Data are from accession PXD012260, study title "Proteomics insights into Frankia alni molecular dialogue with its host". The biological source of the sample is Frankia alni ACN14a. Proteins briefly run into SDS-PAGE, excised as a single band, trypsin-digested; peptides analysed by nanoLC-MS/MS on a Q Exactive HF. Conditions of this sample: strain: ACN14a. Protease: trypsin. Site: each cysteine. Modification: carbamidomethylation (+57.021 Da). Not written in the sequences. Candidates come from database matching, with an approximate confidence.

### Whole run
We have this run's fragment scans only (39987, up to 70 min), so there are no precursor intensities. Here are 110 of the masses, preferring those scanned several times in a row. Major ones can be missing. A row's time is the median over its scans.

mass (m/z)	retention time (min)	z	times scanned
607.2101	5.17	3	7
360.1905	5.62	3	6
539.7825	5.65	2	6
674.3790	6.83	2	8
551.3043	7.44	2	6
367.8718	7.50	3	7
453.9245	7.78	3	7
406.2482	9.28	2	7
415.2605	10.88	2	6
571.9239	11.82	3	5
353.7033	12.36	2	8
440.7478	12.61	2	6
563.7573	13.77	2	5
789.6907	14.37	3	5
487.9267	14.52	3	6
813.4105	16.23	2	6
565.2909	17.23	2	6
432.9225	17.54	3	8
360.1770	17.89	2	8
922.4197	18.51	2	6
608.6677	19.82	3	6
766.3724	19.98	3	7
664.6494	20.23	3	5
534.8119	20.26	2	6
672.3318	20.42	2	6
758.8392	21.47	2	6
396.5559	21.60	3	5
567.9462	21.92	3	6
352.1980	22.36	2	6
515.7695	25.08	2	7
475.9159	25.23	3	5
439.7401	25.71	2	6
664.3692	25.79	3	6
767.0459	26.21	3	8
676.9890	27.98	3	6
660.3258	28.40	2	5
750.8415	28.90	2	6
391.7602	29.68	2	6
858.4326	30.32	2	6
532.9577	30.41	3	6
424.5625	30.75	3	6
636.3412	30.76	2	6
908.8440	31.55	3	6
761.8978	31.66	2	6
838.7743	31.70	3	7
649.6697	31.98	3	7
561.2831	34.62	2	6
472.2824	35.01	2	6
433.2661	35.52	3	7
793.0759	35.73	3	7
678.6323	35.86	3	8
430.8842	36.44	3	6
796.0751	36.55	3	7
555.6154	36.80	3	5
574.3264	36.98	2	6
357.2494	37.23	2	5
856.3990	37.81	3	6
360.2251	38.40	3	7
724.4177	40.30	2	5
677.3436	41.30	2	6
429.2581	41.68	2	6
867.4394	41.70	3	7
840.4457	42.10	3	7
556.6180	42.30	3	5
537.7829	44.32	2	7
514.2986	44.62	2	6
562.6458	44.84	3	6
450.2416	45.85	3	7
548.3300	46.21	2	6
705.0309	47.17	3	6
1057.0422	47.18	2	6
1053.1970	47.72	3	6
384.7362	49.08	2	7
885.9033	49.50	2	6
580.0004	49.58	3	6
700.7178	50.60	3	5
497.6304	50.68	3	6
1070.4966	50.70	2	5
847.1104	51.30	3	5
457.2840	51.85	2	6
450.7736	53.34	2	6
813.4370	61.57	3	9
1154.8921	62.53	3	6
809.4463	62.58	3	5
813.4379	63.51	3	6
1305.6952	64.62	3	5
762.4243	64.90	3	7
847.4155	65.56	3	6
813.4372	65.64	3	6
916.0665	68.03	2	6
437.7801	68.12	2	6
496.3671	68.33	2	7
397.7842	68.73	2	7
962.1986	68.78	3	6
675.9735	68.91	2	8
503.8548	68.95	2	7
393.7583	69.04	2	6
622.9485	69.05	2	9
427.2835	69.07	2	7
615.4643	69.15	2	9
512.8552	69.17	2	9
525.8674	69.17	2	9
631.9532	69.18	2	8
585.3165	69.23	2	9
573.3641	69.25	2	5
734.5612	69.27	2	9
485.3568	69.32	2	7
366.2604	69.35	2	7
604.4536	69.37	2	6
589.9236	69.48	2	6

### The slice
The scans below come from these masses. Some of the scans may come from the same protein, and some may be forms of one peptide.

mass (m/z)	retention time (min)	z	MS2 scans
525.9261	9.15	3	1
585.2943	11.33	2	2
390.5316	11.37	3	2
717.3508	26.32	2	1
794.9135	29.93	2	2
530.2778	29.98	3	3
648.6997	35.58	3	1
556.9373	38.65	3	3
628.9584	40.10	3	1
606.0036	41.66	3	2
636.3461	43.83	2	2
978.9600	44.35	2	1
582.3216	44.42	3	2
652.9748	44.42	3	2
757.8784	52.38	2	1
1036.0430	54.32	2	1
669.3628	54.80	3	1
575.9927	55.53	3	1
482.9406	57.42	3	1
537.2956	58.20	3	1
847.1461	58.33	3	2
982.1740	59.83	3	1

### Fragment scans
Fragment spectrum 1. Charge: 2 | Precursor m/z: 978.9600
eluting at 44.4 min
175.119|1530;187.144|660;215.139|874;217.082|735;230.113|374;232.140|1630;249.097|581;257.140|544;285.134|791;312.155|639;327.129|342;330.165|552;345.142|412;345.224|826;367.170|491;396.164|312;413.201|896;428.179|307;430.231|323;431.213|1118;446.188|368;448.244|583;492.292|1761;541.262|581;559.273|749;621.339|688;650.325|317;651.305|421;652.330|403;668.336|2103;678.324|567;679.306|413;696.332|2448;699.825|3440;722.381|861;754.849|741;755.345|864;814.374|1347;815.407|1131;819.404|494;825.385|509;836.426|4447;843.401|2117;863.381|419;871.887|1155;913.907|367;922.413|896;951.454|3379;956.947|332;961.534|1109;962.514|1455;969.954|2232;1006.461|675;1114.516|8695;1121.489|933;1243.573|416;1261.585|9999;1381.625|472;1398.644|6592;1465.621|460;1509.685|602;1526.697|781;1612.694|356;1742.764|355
Leading candidate: LTDTQHFYDNTEFLGR
Confidence: 99%
What each peak is: {"y1": 175.12, "y2": 232.14, "y3": 345.22, "y4": 492.29, "y5": 621.34, "y6": 722.38, "y7": 836.43, "y8": 951.45, "y9": 1114.52, "y10": 1261.59, "y11": 1398.64, "y11 2+": 699.83, "y12": 1526.70, "y13 2+": 814.37, "y14": 1742.76, "y14 2+": 871.89, "y15 2+": 922.41, "b2": 215.14, "b3": 330.17, "b4": 431.21, "b5": 559.27, "b6": 696.33, "b7": 843.40, "b8": 1006.46, "b9": 1121.49, "b12": 1465.62, "b13": 1612.69, "y7-NH3": 819.40, "y10-H2O": 1243.57, "y11-NH3": 1381.63, "y12-NH3": 1509.69, "y12-H2O 2+": 754.85, "y12-NH3 2+": 755.35, "y15-NH3 2+": 913.91, "b3-H2O": 312.16, "b4-H2O": 413.20, "b5-H2O": 541.26, "b6-H2O": 678.32, "b6-NH3": 679.31, "b7-H2O": 825.39, "a2": 187.14, "a6": 668.34, "a7": 815.41, "parent-H2O 2+": 969.95, "int(TD)": 217.08, "int(TQ)": 230.11, "int(HF-CO)": 257.14, "int(HF)": 285.13, "int(DTQ-H2O)": 327.13, "int(DTQ)": 345.14, "int(TQH)": 367.17, "int(TDTQ)": 446.19}

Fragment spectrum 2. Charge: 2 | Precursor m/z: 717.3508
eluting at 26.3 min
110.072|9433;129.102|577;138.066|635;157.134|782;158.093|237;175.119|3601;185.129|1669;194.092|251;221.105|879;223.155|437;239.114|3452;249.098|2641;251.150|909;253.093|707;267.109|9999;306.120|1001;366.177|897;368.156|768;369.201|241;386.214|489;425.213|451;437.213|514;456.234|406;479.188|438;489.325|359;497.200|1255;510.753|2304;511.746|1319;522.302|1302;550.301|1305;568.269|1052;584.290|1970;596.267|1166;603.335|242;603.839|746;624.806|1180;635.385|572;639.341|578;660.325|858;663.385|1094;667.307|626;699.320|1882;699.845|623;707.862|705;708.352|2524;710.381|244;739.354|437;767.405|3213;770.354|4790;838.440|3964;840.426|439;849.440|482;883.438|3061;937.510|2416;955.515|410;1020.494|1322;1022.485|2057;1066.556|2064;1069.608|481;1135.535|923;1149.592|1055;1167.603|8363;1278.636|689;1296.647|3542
Leading candidate: HETEVAGATISYR
Confidence: 90%
What each peak is: {"y1": 175.12, "y3": 425.21, "y5": 639.34, "y6": 710.38, "y7": 767.41, "y8": 838.44, "y9": 937.51, "y10": 1066.56, "y11": 1167.60, "y12": 1296.65, "b2": 267.11, "b3": 368.16, "b4": 497.20, "b5": 596.27, "b6": 667.31, "y1-NH3": 158.09, "y11-H2O": 1149.59, "y12-H2O": 1278.64, "b2-H2O": 249.10, "b4-H2O": 479.19, "a2": 239.11, "a5": 568.27, "parent-H2O 2+": 708.35, "imm. H": 110.07}
Apparently also in the isolation window: LALDHLADQSGHR, 2+, precursor 716.87. Ions: b2 185.13, y3 369.20, y4 456.23, b5 550.30, y5 584.29, b6 663.39, y6 699.32, y7 770.35, y8 883.44, y9 1020.49

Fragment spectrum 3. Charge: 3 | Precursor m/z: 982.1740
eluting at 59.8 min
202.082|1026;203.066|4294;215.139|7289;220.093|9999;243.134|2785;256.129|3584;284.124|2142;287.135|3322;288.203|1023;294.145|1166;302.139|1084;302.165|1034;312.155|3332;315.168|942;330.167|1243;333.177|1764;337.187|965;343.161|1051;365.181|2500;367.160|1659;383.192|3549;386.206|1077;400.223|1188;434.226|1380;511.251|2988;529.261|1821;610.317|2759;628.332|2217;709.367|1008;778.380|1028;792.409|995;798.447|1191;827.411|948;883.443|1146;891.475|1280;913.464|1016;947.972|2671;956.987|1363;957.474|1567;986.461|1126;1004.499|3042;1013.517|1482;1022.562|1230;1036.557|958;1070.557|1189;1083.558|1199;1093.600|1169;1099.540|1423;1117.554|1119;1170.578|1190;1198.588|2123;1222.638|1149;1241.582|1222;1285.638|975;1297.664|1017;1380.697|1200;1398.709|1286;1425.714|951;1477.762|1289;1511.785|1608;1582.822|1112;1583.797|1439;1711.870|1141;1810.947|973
Leading candidate: EISAQVDGGFISVTHQGVSILAETATLSN
Confidence: 90%
What each peak is: {"y2": 220.09, "y3": 333.18, "y4": 434.23, "b2": 243.13, "b3": 330.17, "b5": 529.26, "b6": 628.33, "b11": 1117.55, "b18 2+": 913.46, "b19 2+": 956.99, "b20 2+": 1013.52, "y2-H2O": 202.08, "y2-NH3": 203.07, "y3-H2O": 315.17, "b3-H2O": 312.16, "b4-H2O": 383.19, "b5-H2O": 511.25, "b6-H2O": 610.32, "b10-H2O": 986.46, "b11-H2O": 1099.54, "b13-H2O": 1285.64, "b19-H2O 2+": 947.97, "b20-H2O 2+": 1004.50, "b26-H2O 2+": 1297.66, "a2": 215.14, "int(SAQ)": 287.14, "int(QVD)": 343.16, "int(SAQV)": 386.21, "int(ISAQ)": 400.22}

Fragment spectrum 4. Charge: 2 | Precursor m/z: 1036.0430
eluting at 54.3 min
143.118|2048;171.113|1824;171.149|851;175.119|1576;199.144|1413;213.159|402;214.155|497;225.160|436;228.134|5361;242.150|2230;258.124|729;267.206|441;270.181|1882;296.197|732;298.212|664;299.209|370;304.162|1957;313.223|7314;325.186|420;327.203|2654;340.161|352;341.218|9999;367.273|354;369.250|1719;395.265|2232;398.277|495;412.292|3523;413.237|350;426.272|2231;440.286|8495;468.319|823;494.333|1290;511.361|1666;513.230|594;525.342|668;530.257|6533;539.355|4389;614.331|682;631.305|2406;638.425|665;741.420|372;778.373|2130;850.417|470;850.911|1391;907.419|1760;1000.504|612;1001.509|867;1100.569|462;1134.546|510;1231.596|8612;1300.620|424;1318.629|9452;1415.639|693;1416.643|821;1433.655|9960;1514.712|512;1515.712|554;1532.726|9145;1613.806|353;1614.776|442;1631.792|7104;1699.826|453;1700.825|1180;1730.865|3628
Leading candidate: VAGIVVVDSPVQEFTPEER
Confidence: 99%
What each peak is: {"y1": 175.12, "y2": 304.16, "y4": 530.26, "y5": 631.31, "y6": 778.37, "y7": 907.42, "y9": 1134.55, "y10": 1231.60, "y11": 1318.63, "y12": 1433.66, "y13": 1532.73, "y14": 1631.79, "y15": 1730.87, "b2": 171.11, "b3": 228.13, "b4": 341.22, "b5": 440.29, "b6": 539.36, "b7": 638.43, "y4-NH3": 513.23, "y11-H2O": 1300.62, "y12-H2O": 1415.64, "y13-H2O": 1514.71, "y14-NH3": 1614.78, "a2": 143.12, "a4": 313.22, "a5": 412.29, "a6": 511.36, "int(VV-CO)": 171.15, "int(VV)": 199.14, "int(IV)": 213.16, "int(AGI)": 242.15, "int(GIV)": 270.18, "int(VVV)": 298.21, "int(PVQ)": 325.19, "int(GIVV)": 369.25, "int(VVVD)": 413.24, "y12-H2O isotope": 1416.64, "y13-H2O isotope": 1515.71}

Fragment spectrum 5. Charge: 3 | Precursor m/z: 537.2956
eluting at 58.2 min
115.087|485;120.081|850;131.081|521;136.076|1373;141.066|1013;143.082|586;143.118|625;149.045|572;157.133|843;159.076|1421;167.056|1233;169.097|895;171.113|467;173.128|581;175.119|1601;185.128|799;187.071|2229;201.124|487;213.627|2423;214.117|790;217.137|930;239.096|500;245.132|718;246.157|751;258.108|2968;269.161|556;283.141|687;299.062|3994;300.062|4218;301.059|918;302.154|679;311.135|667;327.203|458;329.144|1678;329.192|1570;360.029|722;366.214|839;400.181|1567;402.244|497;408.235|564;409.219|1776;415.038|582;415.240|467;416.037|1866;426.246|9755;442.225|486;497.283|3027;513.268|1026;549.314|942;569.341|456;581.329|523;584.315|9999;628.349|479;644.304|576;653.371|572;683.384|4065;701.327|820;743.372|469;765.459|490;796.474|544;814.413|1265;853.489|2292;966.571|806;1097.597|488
Leading candidate: ADAAAIMLGLVSAPPGR
Confidence: 99%
What each peak is: {"y1": 175.12, "y3": 329.19, "y4": 426.25, "y4 2+": 213.63, "y5": 497.28, "y6": 584.32, "y7": 683.38, "y8": 796.47, "y9": 853.49, "y10": 966.57, "y11 2+": 549.31, "b2": 187.07, "b3": 258.11, "b4": 329.14, "b5": 400.18, "b6": 513.27, "b7": 644.30, "b9": 814.41, "y4-H2O": 408.24, "y4-NH3": 409.22, "b4-H2O": 311.14, "a2": 159.08, "int(AA-CO)": 115.09, "int(AA)": 143.08, "int(LG-CO)": 143.12, "int(AI-CO)": 157.13, "int(AP)": 169.10, "int(LG)": 171.11, "int(AI)": 185.13, "int(AAA)": 214.12, "int(IM-CO)": 217.14, "int(IM)": 245.13, "int(MLG)": 302.15, "int(AAAI)": 327.20, "int(IMLG)": 415.24}

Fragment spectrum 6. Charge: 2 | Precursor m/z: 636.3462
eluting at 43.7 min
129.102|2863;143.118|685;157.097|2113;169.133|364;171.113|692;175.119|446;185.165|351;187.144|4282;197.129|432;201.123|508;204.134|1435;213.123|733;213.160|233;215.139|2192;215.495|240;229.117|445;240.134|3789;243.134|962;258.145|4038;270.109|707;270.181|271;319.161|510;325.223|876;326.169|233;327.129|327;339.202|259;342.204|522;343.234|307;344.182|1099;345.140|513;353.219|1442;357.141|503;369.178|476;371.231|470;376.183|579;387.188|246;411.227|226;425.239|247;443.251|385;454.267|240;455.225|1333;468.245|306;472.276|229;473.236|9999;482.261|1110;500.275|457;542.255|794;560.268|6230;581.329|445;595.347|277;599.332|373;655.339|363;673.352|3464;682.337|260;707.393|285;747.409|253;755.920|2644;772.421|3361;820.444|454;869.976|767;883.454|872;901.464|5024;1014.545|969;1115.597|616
Leading candidate: GVTIEVLSPGDGK
Confidence: 99%
What each peak is: {"y2": 204.13, "y3": 319.16, "y4": 376.18, "y5": 473.24, "y6": 560.27, "y7": 673.35, "y8": 772.42, "y9": 901.46, "y10": 1014.55, "y11": 1115.60, "b2": 157.10, "b3": 258.15, "b4": 371.23, "b5": 500.28, "y5-H2O": 455.23, "y6-H2O": 542.26, "y7-H2O": 655.34, "y9-H2O": 883.45, "b3-H2O": 240.13, "b4-H2O": 353.22, "b5-H2O": 482.26, "b6-H2O": 581.33, "a2": 129.10, "a4": 343.23, "a5": 472.28, "int(VL-CO)": 185.17, "int(TI-CO)": 187.14, "int(TI-H2O)": 197.13, "int(VT)": 201.12, "int(VL)": 213.16, "int(TI)": 215.14, "int(EV)": 229.12, "int(IE)": 243.13, "int(PGD)": 270.11, "int(TIE-H2O)": 326.17, "int(PGDG)": 327.13, "int(IEV)": 342.20, "int(TIE)": 344.18, "int(SPGD)": 357.14, "int(VTIE)": 443.25}

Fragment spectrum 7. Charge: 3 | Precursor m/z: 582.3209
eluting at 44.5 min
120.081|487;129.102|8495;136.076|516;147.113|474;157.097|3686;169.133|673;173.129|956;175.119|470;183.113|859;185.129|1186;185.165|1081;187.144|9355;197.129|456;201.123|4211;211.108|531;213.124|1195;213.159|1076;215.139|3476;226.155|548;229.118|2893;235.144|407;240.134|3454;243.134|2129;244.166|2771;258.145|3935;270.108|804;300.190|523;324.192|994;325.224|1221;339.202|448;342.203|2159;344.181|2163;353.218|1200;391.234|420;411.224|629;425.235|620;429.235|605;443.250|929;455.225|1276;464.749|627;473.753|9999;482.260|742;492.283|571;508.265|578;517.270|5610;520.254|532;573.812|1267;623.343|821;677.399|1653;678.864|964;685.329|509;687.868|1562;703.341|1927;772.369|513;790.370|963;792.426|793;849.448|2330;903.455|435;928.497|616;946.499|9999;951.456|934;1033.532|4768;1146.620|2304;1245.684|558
Against scan 6, this peptide measures about 473.26 Da heavier. Recurring here: scan 6's b2 and b3. Moved by the same mass: that scan's y2 to 677.40 (y6 here), y3 to 792.43 (y7 here), y4 to 849.45 (y8 here), y5 to 946.50 (y9 here), y6 to 1033.53 (y10 here).
Leading candidate: GVTIEVLSPGDGKTFPK
Confidence: 99%
What each peak is: {"y1": 147.11, "y2": 244.17, "y3": 391.23, "y4": 492.28, "y6": 677.40, "y6 2+": 339.20, "y7": 792.43, "y8": 849.45, "y9": 946.50, "y9 2+": 473.75, "y10": 1033.53, "y10 2+": 517.27, "y11": 1146.62, "y11 2+": 573.81, "y12": 1245.68, "y12 2+": 623.34, "y13 2+": 687.87, "b2": 157.10, "b3": 258.15, "y2-H2O": 226.16, "y9-H2O": 928.50, "y9-H2O 2+": 464.75, "y10-H2O 2+": 508.27, "y13-H2O 2+": 678.86, "b3-H2O": 240.13, "b4-H2O": 353.22, "b5-H2O": 482.26, "a2": 129.10, "int(VT-CO)": 173.13, "int(VT-H2O)": 183.11, "int(VL-CO)": 185.17, "int(TI-CO)": 187.14, "int(TI-H2O)": 197.13, "int(VT)": 201.12, "int(EV-H2O)": 211.11, "int(VL)": 213.16, "int(TI)": 215.14, "int(EV)": 229.12, "int(IE)": 243.13, "int(PGD)": 270.11, "int(VLS)": 300.19, "int(IEV-H2O)": 324.19, "int(IEV)": 342.20, "int(TIE)": 344.18, "int(EVLS)": 429.24, "int(VTIE)": 443.25, "int(PGDGK)": 455.23, "imm. F": 120.08}

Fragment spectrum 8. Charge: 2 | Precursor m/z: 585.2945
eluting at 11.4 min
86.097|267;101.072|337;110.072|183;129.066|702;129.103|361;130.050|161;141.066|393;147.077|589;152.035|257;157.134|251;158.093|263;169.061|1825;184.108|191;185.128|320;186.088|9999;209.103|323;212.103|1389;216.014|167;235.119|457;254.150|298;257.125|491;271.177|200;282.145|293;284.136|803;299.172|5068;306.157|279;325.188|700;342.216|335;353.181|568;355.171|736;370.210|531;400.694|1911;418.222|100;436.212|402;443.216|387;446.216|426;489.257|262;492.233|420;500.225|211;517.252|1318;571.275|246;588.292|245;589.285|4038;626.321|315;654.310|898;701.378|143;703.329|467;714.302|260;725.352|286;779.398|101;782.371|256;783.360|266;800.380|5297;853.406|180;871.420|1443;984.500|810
Leading candidate: GQLAPNPHAHQ
Confidence: 99%
What each peak is: {"y1": 147.08, "y2": 284.14, "y3": 355.17, "y4": 492.23, "y5": 589.29, "y6": 703.33, "y7": 800.38, "y7 2+": 400.69, "y8": 871.42, "y8 2+": 436.21, "y9": 984.50, "b2": 186.09, "b3": 299.17, "b4": 370.21, "y1-H2O": 129.07, "y1-NH3": 130.05, "y7-NH3": 783.36, "b2-NH3": 169.06, "b3-NH3": 282.15, "b4-NH3": 353.18, "a2": 158.09, "a3": 271.18, "a4": 342.22, "int(LA-CO)": 157.13, "int(PN-CO)": 184.11, "int(LA)": 185.13, "int(HA)": 209.10, "int(PN)": 212.10, "int(PH)": 235.12, "int(PHA)": 306.16, "int(PHAH)": 443.22, "int(PNPH)": 446.22, "int(PNPHA)": 517.25, "int(PNPHAH)": 654.31, "imm. L/I": 86.10, "imm. Q": 101.07, "imm. H": 110.07}

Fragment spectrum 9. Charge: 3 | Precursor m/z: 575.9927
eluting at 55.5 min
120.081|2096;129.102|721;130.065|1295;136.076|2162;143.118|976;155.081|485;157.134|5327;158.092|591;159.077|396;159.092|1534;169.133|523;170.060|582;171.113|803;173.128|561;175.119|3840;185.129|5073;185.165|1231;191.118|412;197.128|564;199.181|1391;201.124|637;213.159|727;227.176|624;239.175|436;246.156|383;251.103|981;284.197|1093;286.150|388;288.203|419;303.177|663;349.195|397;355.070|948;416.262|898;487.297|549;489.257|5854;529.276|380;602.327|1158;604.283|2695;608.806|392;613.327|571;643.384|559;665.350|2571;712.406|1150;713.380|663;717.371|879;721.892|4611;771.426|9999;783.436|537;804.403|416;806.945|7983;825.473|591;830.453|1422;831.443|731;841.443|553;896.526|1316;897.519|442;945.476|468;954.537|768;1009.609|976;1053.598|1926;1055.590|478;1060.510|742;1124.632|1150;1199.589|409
Leading candidate: IAVLLRDDLLDWQR
Confidence: 99%
What each peak is: {"y1": 175.12, "y2": 303.18, "y3": 489.26, "y4": 604.28, "y5": 717.37, "y6": 830.45, "y7": 945.48, "y8": 1060.51, "y9 2+": 608.81, "y10 2+": 665.35, "y11 2+": 721.89, "y12 2+": 771.43, "y13 2+": 806.95, "b2": 185.13, "b3": 284.20, "b8": 896.53, "b9": 1009.61, "b12 2+": 712.41, "y1-NH3": 158.09, "y2-NH3": 286.15, "y9-NH3": 1199.59, "y11-NH3 2+": 713.38, "a2": 157.13, "int(AV-CO)": 143.12, "int(AV)": 171.11, "int(VL-CO)": 185.17, "int(LL-CO)": 199.18, "int(VL)": 213.16, "int(LL)": 227.18, "imm. W": 159.09}

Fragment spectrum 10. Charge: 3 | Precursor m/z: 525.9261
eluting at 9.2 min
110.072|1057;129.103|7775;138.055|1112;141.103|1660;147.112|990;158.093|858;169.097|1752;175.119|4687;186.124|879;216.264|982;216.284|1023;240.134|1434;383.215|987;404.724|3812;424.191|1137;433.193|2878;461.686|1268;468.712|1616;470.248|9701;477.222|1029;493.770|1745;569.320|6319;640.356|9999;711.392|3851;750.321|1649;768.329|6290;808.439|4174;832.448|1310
Leading candidate: GQHTASGEPAAVSAHR
Confidence: 99%
What each peak is: {"y1": 175.12, "y3": 383.22, "y4": 470.25, "y5": 569.32, "y6": 640.36, "y7": 711.39, "y8": 808.44, "y8 2+": 404.72, "b4": 424.19, "b8": 768.33, "b9 2+": 433.19, "b10 2+": 468.71, "b5-H2O": 477.22, "b8-H2O": 750.32, "a2": 158.09, "int(PA-CO)": 141.10, "int(PA)": 169.10, "int(PAA)": 240.13, "imm. H": 110.07}

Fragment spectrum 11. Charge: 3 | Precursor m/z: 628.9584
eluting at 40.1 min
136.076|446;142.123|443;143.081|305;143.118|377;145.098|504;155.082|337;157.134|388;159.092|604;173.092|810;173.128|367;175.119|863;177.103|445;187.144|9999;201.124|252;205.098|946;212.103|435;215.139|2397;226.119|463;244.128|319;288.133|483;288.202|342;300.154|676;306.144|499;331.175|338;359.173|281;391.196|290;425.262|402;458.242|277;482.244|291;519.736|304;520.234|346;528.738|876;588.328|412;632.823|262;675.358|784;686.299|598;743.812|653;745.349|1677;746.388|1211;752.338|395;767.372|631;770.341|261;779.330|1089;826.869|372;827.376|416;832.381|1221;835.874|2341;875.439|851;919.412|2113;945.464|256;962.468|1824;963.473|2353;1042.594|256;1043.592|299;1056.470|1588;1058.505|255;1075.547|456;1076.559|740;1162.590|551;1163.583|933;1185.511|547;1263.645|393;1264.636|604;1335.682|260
Leading candidate: TILADWEHSSPQERTD
Confidence: 90%
What each peak is: {"y3": 391.20, "y4": 520.23, "y6": 745.35, "y7": 832.38, "y8": 919.41, "y9": 1056.47, "y9 2+": 528.74, "y10": 1185.51, "y11 2+": 686.30, "y12 2+": 743.81, "y13 2+": 779.33, "y14 2+": 835.87, "b2": 215.14, "y9-H2O 2+": 519.74, "y14-H2O 2+": 826.87, "a2": 187.14, "int(PQ)": 226.12, "int(LAD)": 300.15, "imm. W": 159.09, "y14-H2O 2+ isotope": 827.38}
Apparently also in the isolation window: FGTAATATSLSEASYHLR, 3+, precursor 628.31. Ions: y1 175.12, b2 205.10, y2 288.20, b3 306.14, y3 425.26, y4 588.33, y5 675.36, y7 875.44, y8 962.47, y9 1075.55, y10 1162.59

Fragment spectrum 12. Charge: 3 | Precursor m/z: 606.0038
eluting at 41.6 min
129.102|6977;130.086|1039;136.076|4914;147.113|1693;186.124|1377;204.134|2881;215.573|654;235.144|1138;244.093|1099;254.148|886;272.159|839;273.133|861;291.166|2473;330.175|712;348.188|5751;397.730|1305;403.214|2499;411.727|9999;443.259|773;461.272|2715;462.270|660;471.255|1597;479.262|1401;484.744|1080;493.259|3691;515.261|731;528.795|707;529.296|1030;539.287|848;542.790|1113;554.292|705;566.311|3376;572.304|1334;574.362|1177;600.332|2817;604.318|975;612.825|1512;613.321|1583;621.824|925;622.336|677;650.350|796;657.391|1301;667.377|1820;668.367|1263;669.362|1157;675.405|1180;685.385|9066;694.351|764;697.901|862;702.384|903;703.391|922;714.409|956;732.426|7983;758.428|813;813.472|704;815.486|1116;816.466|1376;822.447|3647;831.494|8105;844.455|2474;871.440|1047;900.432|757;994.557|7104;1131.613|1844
Leading candidate: KGDAVTIHYVGTLLGSGK
Confidence: 99%
What each peak is: {"y1": 147.11, "y2": 204.13, "y3": 291.17, "y4": 348.19, "y5": 461.27, "y6": 574.36, "y7": 675.41, "y8": 732.43, "y9": 831.49, "y10": 994.56, "y11": 1131.61, "y11 2+": 566.31, "y15 2+": 758.43, "y17 2+": 844.46, "b2": 186.12, "b5": 471.26, "b6": 572.30, "b7": 685.39, "b8": 822.45, "b8 2+": 411.73, "b9 2+": 493.26, "b10 2+": 542.79, "b12 2+": 621.82, "y1-H2O": 129.10, "y1-NH3": 130.09, "y4-H2O": 330.18, "y5-H2O": 443.26, "y7-H2O": 657.39, "y8-H2O": 714.41, "b6-H2O": 554.29, "b7-H2O": 667.38, "b7-NH3": 668.37, "b8-NH3 2+": 403.21, "b9-NH3 2+": 484.74, "b12-H2O 2+": 612.83, "b13-H2O 2+": 669.36, "parent-NH3 3+": 600.33, "int(GDA)": 244.09, "int(AVT-H2O)": 254.15, "int(AVT)": 272.16, "int(TIHY)": 515.26, "imm. Y": 136.08, "b12-H2O 2+ isotope": 613.32}

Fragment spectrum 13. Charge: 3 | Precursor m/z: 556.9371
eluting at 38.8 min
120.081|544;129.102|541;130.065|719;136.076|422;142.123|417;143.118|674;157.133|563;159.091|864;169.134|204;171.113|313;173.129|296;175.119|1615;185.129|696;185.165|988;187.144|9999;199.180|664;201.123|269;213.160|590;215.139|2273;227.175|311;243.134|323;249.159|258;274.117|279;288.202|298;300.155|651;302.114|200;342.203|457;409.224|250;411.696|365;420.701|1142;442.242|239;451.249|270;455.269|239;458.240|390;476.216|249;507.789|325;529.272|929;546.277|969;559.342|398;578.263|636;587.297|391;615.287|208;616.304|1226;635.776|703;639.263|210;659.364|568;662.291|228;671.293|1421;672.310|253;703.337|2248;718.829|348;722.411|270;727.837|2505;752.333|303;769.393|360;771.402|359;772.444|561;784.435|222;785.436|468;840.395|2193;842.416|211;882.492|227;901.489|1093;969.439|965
Compared with scan 11, the neutral mass is about 216.06 Da lighter. Shared peaks include scan 11's b2. Shifted by that mass, divided by the ion's charge: that scan's y6 to 529.27 (y4 here), y7 to 616.30 (y5 here), y8 to 703.34 (y6 here), y9 to 840.40 (y7 here), y9 2+ to 420.70 (y7 2+ here).
Leading candidate: TILADWEHSSPQER
Confidence: 99%
What each peak is: {"y1": 175.12, "y4": 529.27, "y5": 616.30, "y6": 703.34, "y7": 840.40, "y7 2+": 420.70, "y8": 969.44, "y9 2+": 578.26, "y10 2+": 635.78, "y11 2+": 671.29, "y12 2+": 727.84, "b2": 215.14, "y7-H2O 2+": 411.70, "y8-H2O 2+": 476.22, "y11-H2O 2+": 662.29, "y12-H2O 2+": 718.83, "a2": 187.14, "int(LA-CO)": 157.13, "int(LA)": 185.13, "int(IL-CO)": 199.18, "int(IL)": 227.18, "int(DW-CO)": 274.12, "int(LAD)": 300.16, "int(DW)": 302.11, "imm. W": 159.09}

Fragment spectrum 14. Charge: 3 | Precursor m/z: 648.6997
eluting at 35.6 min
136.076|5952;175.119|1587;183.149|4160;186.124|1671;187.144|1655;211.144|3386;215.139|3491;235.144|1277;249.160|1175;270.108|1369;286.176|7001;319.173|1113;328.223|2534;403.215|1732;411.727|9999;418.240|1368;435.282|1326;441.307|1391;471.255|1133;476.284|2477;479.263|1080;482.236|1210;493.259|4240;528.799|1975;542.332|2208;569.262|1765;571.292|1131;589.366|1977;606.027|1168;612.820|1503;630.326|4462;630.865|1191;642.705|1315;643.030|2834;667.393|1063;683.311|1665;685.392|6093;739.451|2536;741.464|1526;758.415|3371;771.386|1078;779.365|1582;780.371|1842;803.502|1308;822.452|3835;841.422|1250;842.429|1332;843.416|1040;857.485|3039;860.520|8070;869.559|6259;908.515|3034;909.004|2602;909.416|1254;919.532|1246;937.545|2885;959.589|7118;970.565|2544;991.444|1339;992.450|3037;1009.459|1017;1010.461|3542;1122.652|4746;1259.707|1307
Compared with scan 12, this peptide measures about 128.09 Da heavier. The peaks in common include scan 12's b2, b5, b7, b8, b8 2+ and b9 2+. Moved by the same mass: scan 12's y4 to 476.28 (y5 here), y5 to 589.37 (y6 here), y7 to 803.50 (y8 here), y8 to 860.52 (y9 here), y9 to 959.59 (y10 here).
Leading candidate: KGDAVTIHYVGTLLGSGKK
Confidence: 99%
What each peak is: {"y5": 476.28, "y6": 589.37, "y8": 803.50, "y9": 860.52, "y10": 959.59, "y11": 1122.65, "y12": 1259.71, "y18 2+": 908.52, "b2": 186.12, "b5": 471.26, "b7": 685.39, "b8": 822.45, "b8 2+": 411.73, "b9 2+": 493.26, "y6-H2O 2+": 286.18, "b8-NH3 2+": 403.22, "b12-H2O 2+": 612.82, "parent-H2O 3+": 642.71, "parent-NH3 3+": 643.03, "imm. Y": 136.08}
Apparently also in the isolation window: TLILVKPDGVSR, 2+, precursor 649.40. Ions: y1 175.12, b2 215.14, b3 328.22, y4 418.24, b4 441.31, y7 758.42, y8 857.49, y9 970.57

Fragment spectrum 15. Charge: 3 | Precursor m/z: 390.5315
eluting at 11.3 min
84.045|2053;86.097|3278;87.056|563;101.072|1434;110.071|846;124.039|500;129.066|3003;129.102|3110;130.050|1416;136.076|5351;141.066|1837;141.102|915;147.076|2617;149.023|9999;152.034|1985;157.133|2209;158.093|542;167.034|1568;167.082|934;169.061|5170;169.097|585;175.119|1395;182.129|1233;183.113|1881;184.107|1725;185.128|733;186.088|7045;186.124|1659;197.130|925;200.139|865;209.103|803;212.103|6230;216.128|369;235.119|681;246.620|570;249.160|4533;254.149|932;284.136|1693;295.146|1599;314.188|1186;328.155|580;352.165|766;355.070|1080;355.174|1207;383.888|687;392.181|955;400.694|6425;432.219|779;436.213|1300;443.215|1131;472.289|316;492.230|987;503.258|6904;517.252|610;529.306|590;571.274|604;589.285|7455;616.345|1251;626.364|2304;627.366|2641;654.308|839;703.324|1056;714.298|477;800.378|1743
The same neutral mass as scan 8, in a different charge state and at about the same time. The peaks in common include scan 8's y2, y3, y4, y5, y6, y7, y7 2+ and y8 2+.
Leading candidate: GQLAPNPHAHQ
Confidence: 99%
What each peak is: {"y1": 147.08, "y2": 284.14, "y3": 355.17, "y4": 492.23, "y4 2+": 246.62, "y5": 589.29, "y5 2+": 295.15, "y6": 703.32, "y6 2+": 352.17, "y7": 800.38, "y7 2+": 400.69, "y8 2+": 436.21, "b2": 186.09, "y1-H2O": 129.07, "y1-NH3": 130.05, "y7-NH3 2+": 392.18, "b2-NH3": 169.06, "b10-H2O 2+": 503.26, "a2": 158.09, "int(AP-CO)": 141.10, "int(LA-CO)": 157.13, "int(AP)": 169.10, "int(PN-CO)": 184.11, "int(LA)": 185.13, "int(HA)": 209.10, "int(PN)": 212.10, "int(PH)": 235.12, "int(PHAH)": 443.22, "int(PNPHA)": 517.25, "int(PNPHAH)": 654.31, "imm. Q-NH3": 84.05, "imm. L/I": 86.10, "imm. N": 87.06, "imm. Q": 101.07, "imm. H": 110.07}

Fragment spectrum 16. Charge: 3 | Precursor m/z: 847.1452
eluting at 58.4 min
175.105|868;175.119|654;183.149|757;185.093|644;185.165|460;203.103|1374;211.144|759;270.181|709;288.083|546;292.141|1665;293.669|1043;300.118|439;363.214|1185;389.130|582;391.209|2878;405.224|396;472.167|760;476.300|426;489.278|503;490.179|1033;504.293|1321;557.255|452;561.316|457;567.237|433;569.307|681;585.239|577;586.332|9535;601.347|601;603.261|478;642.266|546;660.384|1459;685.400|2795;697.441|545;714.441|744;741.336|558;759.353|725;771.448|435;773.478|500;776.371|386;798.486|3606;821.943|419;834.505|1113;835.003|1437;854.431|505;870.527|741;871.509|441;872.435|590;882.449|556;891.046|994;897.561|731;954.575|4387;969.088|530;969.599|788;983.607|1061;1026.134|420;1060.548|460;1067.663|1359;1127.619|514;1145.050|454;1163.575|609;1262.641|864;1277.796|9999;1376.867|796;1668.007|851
Leading candidate: TTDGDLGVLPGHVPLLGVLVPGGTVR
Confidence: 99%
What each peak is: {"y1": 175.12, "y5": 489.28, "y6": 586.33, "y6 2+": 293.67, "y7": 685.40, "y8": 798.49, "y9": 897.56, "y10": 954.58, "y11": 1067.66, "y13": 1277.80, "y14": 1376.87, "y17": 1668.01, "y17 2+": 834.51, "y18 2+": 891.05, "y20 2+": 969.09, "b2": 203.10, "b5": 490.18, "b6": 603.26, "b8": 759.35, "b9": 872.44, "b12": 1163.58, "b13": 1262.64, "b17 2+": 821.94, "y6-NH3": 569.31, "b2-H2O": 185.09, "b3-H2O": 300.12, "b5-H2O": 472.17, "b8-H2O": 741.34, "b9-H2O": 854.43, "int(LP-CO)": 183.15, "int(LP)": 211.14, "int(LGV)": 270.18, "int(DGD)": 288.08, "int(PGH)": 292.14, "int(TDGD)": 389.13, "int(PGHV)": 391.21, "int(LPGH)": 405.22, "int(PGHVPL)": 601.35, "y17 2+ isotope": 835.00}

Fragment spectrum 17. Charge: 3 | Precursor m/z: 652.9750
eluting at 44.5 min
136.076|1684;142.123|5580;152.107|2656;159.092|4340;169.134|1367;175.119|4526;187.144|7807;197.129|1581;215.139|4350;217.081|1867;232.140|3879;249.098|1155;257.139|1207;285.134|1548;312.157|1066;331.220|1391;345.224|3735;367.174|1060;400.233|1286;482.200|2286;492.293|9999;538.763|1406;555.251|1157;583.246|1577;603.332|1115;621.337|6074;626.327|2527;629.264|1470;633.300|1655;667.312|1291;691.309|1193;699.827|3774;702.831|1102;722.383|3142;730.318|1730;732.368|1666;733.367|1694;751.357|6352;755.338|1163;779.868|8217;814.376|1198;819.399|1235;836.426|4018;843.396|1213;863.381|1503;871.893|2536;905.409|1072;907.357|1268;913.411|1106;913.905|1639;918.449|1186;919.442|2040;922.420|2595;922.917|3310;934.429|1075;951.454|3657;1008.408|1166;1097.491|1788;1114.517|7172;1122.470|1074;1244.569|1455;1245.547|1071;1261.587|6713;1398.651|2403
Same neutral mass as scan 1, in a different charge state and at about the same time. Recurring here: that scan's y8, y9, y10, y11, y11 2+, y13 2+, y14 2+ and y15 2+.
Leading candidate: LTDTQHFYDNTEFLGR
Confidence: 99%
What each peak is: {"y1": 175.12, "y2": 232.14, "y3": 345.22, "y4": 492.29, "y5": 621.34, "y6": 722.38, "y7": 836.43, "y8": 951.45, "y9": 1114.52, "y10": 1261.59, "y11": 1398.65, "y11 2+": 699.83, "y13 2+": 814.38, "y14 2+": 871.89, "y15 2+": 922.42, "b2": 215.14, "b7": 843.40, "y5-H2O": 603.33, "y7-NH3": 819.40, "y8-NH3": 934.43, "y9-NH3": 1097.49, "y10-NH3": 1244.57, "y11-NH3 2+": 691.31, "y12-NH3 2+": 755.34, "y15-H2O 2+": 913.41, "y15-NH3 2+": 913.91, "b2-H2O": 197.13, "b3-H2O": 312.16, "a2": 187.14, "int(TD)": 217.08, "int(HF-CO)": 257.14, "int(HF)": 285.13, "int(TQH)": 367.17, "int(DTQH)": 482.20, "imm. Y": 136.08, "y15 2+ isotope": 922.92}

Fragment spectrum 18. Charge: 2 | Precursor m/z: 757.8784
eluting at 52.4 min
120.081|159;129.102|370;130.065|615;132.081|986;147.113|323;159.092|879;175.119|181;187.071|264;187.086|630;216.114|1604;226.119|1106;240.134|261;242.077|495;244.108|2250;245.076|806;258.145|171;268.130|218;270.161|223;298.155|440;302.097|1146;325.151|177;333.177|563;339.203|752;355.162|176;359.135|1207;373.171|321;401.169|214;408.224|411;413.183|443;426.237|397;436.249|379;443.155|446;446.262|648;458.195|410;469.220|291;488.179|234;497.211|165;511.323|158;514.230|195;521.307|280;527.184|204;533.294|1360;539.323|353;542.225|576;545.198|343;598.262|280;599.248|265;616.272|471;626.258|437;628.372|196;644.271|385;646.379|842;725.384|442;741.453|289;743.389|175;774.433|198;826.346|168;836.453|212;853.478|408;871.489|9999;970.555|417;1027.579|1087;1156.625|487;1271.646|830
Leading candidate: GWDEGVPQLSLGEK
Confidence: 99%
What each peak is: {"y1": 147.11, "y3": 333.18, "y4": 446.26, "y5": 533.29, "y6": 646.38, "y7": 774.43, "y8": 871.49, "y8 2+": 436.25, "y9": 970.56, "y10": 1027.58, "y11": 1156.63, "y12": 1271.65, "b2": 244.11, "b3": 359.14, "b4": 488.18, "b5": 545.20, "b6": 644.27, "y1-H2O": 129.10, "y2-H2O": 258.15, "y6-H2O": 628.37, "y8-H2O": 853.48, "b5-H2O": 527.18, "b6-H2O": 626.26, "a2": 216.11, "a6": 616.27, "int(EG)": 187.07, "int(PQ)": 226.12, "int(DE)": 245.08, "int(DEG)": 302.10, "int(PQL)": 339.20, "int(DEGV)": 401.17, "int(PQLS)": 426.24, "int(PQLSL)": 539.32, "imm. W": 159.09}

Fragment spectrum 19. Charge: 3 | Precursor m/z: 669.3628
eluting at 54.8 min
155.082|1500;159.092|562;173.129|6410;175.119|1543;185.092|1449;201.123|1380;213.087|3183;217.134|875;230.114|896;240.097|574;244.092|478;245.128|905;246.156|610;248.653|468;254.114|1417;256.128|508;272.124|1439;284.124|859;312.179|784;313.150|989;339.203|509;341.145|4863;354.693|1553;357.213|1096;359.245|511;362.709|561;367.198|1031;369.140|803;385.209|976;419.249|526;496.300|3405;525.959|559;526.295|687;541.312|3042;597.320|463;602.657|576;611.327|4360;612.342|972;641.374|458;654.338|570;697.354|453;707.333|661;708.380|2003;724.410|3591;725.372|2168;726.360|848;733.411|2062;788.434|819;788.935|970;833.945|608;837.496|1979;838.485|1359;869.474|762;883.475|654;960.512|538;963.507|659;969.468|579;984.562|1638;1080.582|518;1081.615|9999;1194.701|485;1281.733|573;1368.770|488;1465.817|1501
Leading candidate: TVPDQPSSLPFIIDHIAR
Confidence: 99%
What each peak is: {"y1": 175.12, "y2": 246.16, "y4": 496.30, "y4 2+": 248.65, "y5": 611.33, "y6": 724.41, "y6 2+": 362.71, "y7": 837.50, "y7 2+": 419.25, "y8": 984.56, "y9": 1081.62, "y9 2+": 541.31, "y10": 1194.70, "y11": 1281.73, "y11 2+": 641.37, "y12": 1368.77, "y13": 1465.82, "y13 2+": 733.41, "y16 3+": 602.66, "b2": 201.12, "y14-H2O 2+": 788.43, "y14-NH3 2+": 788.94, "b7-H2O": 707.33, "a2": 173.13, "int(PS)": 185.09, "int(PD)": 213.09, "int(PF-CO)": 217.13, "int(DQ)": 244.09, "int(PF)": 245.13, "int(PSS-H2O)": 254.11, "int(PSS)": 272.12, "int(QPS)": 313.15, "int(PDQ)": 341.15, "int(PSSL)": 385.21}

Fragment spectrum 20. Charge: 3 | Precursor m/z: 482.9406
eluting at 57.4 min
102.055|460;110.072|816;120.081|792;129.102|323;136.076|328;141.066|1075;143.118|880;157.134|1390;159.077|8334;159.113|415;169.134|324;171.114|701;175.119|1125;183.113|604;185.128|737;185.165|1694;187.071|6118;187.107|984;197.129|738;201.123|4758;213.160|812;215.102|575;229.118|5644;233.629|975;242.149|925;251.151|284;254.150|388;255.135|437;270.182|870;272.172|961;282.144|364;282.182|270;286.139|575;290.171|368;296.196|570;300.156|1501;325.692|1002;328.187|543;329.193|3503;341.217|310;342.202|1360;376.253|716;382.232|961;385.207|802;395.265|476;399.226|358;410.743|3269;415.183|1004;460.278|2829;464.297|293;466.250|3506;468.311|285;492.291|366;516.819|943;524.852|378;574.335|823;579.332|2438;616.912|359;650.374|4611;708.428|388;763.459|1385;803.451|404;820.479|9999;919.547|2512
Leading candidate: DALDLVGLALHGPR
Confidence: 99%
What each peak is: {"y1": 175.12, "y2": 272.17, "y3": 329.19, "y4": 466.25, "y4 2+": 233.63, "y5": 579.33, "y5 2+": 290.17, "y6": 650.37, "y6 2+": 325.69, "y7": 763.46, "y7 2+": 382.23, "y8": 820.48, "y8 2+": 410.74, "y9": 919.55, "y9 2+": 460.28, "y10 2+": 516.82, "y11 2+": 574.34, "b2": 187.07, "b3": 300.16, "b4": 415.18, "y8-NH3": 803.45, "b3-H2O": 282.14, "a2": 159.08, "int(GL-CO)": 143.12, "int(AL-CO)": 157.13, "int(GL)": 171.11, "int(AL)": 185.13, "int(LV-CO)": 185.17, "int(LD-CO)": 201.12, "int(LV)": 213.16, "int(LD)": 229.12, "int(GLA)": 242.15, "int(LH)": 251.15, "int(LVG)": 270.18, "int(DLV)": 328.19, "int(VGLA)": 341.22, "int(LDL)": 342.20, "int(DLVG)": 385.21, "imm. H": 110.07}

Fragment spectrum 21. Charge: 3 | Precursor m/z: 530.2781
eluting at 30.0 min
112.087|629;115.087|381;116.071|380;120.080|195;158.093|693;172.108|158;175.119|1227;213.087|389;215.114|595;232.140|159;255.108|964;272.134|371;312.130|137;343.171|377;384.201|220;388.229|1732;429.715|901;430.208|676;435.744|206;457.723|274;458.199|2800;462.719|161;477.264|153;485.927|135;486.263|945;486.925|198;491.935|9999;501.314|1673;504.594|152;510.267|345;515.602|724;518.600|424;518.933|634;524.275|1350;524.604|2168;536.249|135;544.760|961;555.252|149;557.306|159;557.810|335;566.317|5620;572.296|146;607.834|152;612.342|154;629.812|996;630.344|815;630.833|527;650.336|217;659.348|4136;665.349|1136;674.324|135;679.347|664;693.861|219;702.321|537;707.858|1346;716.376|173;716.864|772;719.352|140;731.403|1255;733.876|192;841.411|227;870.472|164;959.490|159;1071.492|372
Leading candidate: DRGEPFRTEIGVGR
Confidence: 99%
What each peak is: {"y1": 175.12, "y2": 232.14, "y4": 388.23, "y5": 501.31, "y7": 731.40, "y10 2+": 566.32, "y11 2+": 630.83, "y12 2+": 659.35, "y13 3+": 491.94, "b2": 272.13, "b4": 458.20, "b5": 555.25, "b6": 702.32, "b7 2+": 429.72, "b9 2+": 544.76, "b11 2+": 629.81, "b12 2+": 679.35, "b13 2+": 707.86, "y1-NH3": 158.09, "y2-NH3": 215.11, "y6-H2O": 612.34, "y8-NH3": 870.47, "y8-NH3 2+": 435.74, "y10-H2O 2+": 557.31, "b2-NH3": 255.11, "b3-NH3": 312.13, "b9-NH3": 1071.49, "b9-NH3 2+": 536.25, "a6": 674.32, "parent-H2O 3+": 524.28, "parent-NH3 3+": 524.60, "int(RGE)": 343.17, "imm. R-NH3": 112.09, "imm. F": 120.08}

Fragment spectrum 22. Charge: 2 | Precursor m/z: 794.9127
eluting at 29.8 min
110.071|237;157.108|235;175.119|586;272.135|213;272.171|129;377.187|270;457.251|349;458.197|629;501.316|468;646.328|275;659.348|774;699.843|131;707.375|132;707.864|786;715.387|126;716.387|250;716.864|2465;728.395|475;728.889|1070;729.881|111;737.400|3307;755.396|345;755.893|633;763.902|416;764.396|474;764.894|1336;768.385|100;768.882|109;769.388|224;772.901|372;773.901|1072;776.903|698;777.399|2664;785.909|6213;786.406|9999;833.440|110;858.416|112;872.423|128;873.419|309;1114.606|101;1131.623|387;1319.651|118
The same neutral mass as scan 21, in a different charge state and at about the same time. Recurring here: that scan's b2, b4, b13 2+, y1, y5 and y12 2+.
Leading candidate: DRGEPFRTEIGVGR
Confidence: 90%
What each peak is: {"y1": 175.12, "y5": 501.32, "y10": 1131.62, "y12 2+": 659.35, "y13 2+": 737.40, "b2": 272.14, "b4": 458.20, "b7": 858.42, "b13 2+": 707.86, "y1-H2O": 157.11, "y10-NH3": 1114.61, "y13-H2O 2+": 728.40, "y13-NH3 2+": 728.89, "parent-H2O 2+": 785.91, "parent-NH3 2+": 786.41}

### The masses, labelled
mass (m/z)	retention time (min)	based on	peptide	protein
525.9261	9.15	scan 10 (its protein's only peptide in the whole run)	GQHTASGEPAAVSAHR	Uncharacterized protein (Q0RNZ7) (rests on one peptide)
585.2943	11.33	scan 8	GQLAPNPHAHQ	SnoaL-like polyketide cyclase (Q0RGH1)
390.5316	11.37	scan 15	GQLAPNPHAHQ	SnoaL-like polyketide cyclase (Q0RGH1)
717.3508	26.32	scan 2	HETEVAGATISYR	Epoxide hydrolase (Q0RTC4)
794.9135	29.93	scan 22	DRGEPFRTEIGVGR	fklB
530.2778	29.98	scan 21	DRGEPFRTEIGVGR	fklB
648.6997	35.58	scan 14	KGDAVTIHYVGTLLGSGKK	fklB
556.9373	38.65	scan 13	TILADWEHSSPQER	Epoxide hydrolase (Q0RTC4)
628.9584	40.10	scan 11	TILADWEHSSPQERTD	Epoxide hydrolase (Q0RTC4)
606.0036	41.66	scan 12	KGDAVTIHYVGTLLGSGK	fklB
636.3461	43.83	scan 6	GVTIEVLSPGDGK	fklB
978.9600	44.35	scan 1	LTDTQHFYDNTEFLGR	SnoaL-like polyketide cyclase (Q0RGH1)
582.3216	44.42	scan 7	GVTIEVLSPGDGKTFPK	fklB
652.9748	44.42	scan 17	LTDTQHFYDNTEFLGR	SnoaL-like polyketide cyclase (Q0RGH1)
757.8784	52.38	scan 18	GWDEGVPQLSLGEK	fklB
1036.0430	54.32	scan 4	VAGIVVVDSPVQEFTPEER	Epoxide hydrolase (Q0RTC4)
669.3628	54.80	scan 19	TVPDQPSSLPFIIDHIAR	Epoxide hydrolase (Q0RTC4)
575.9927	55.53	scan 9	IAVLLRDDLLDWQR	DUF2000 domain-containing protein (Q0RN89)
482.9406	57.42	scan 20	DALDLVGLALHGPR	DUF2000 domain-containing protein (Q0RN89)
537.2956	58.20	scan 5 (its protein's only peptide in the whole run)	ADAAAIMLGLVSAPPGR	Uncharacterized protein (Q0RLM3) (rests on one peptide)
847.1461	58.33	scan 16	TTDGDLGVLPGHVPLLGVLVPGGTVR	atpC
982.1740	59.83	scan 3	EISAQVDGGFISVTHQGVSILAETATLSN	atpC

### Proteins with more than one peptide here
- Scans 1, 8, 15 and 17: 2 peptides of SnoaL-like polyketide cyclase (FRAAL4775, Q0RGH1). These scans cover residues 170-185 and 189-199 of its 199 residues.
- Scans 2, 4, 11, 13 and 19: 5 peptides of Epoxide hydrolase (FRAAL0502, Q0RTC4). These scans cover residues 20-32, 130-148, 174-191 and 279-294 of its 294 residues.
- Scans 3 and 16: 2 peptides of ATP synthase epsilon chain (ATP synthase F1 sector epsilon subunit) (Partial) (atpC, Q0RDB5). These scans cover residues 13-38 and 45-73 of its 73 residues.
- Scans 6, 7, 12, 14, 18, 21 and 22: 6 peptides of Peptidyl-prolyl cis-trans isomerase (fklB, Q0RKE4). These scans cover residues 2-37, 43-56 and 60-73 of its 109 residues.
- Scans 9 and 20: 2 peptides of DUF2000 domain-containing protein (FRAAL2351, Q0RN89). These scans cover residues 18-31 and 120-133 of its 147 residues.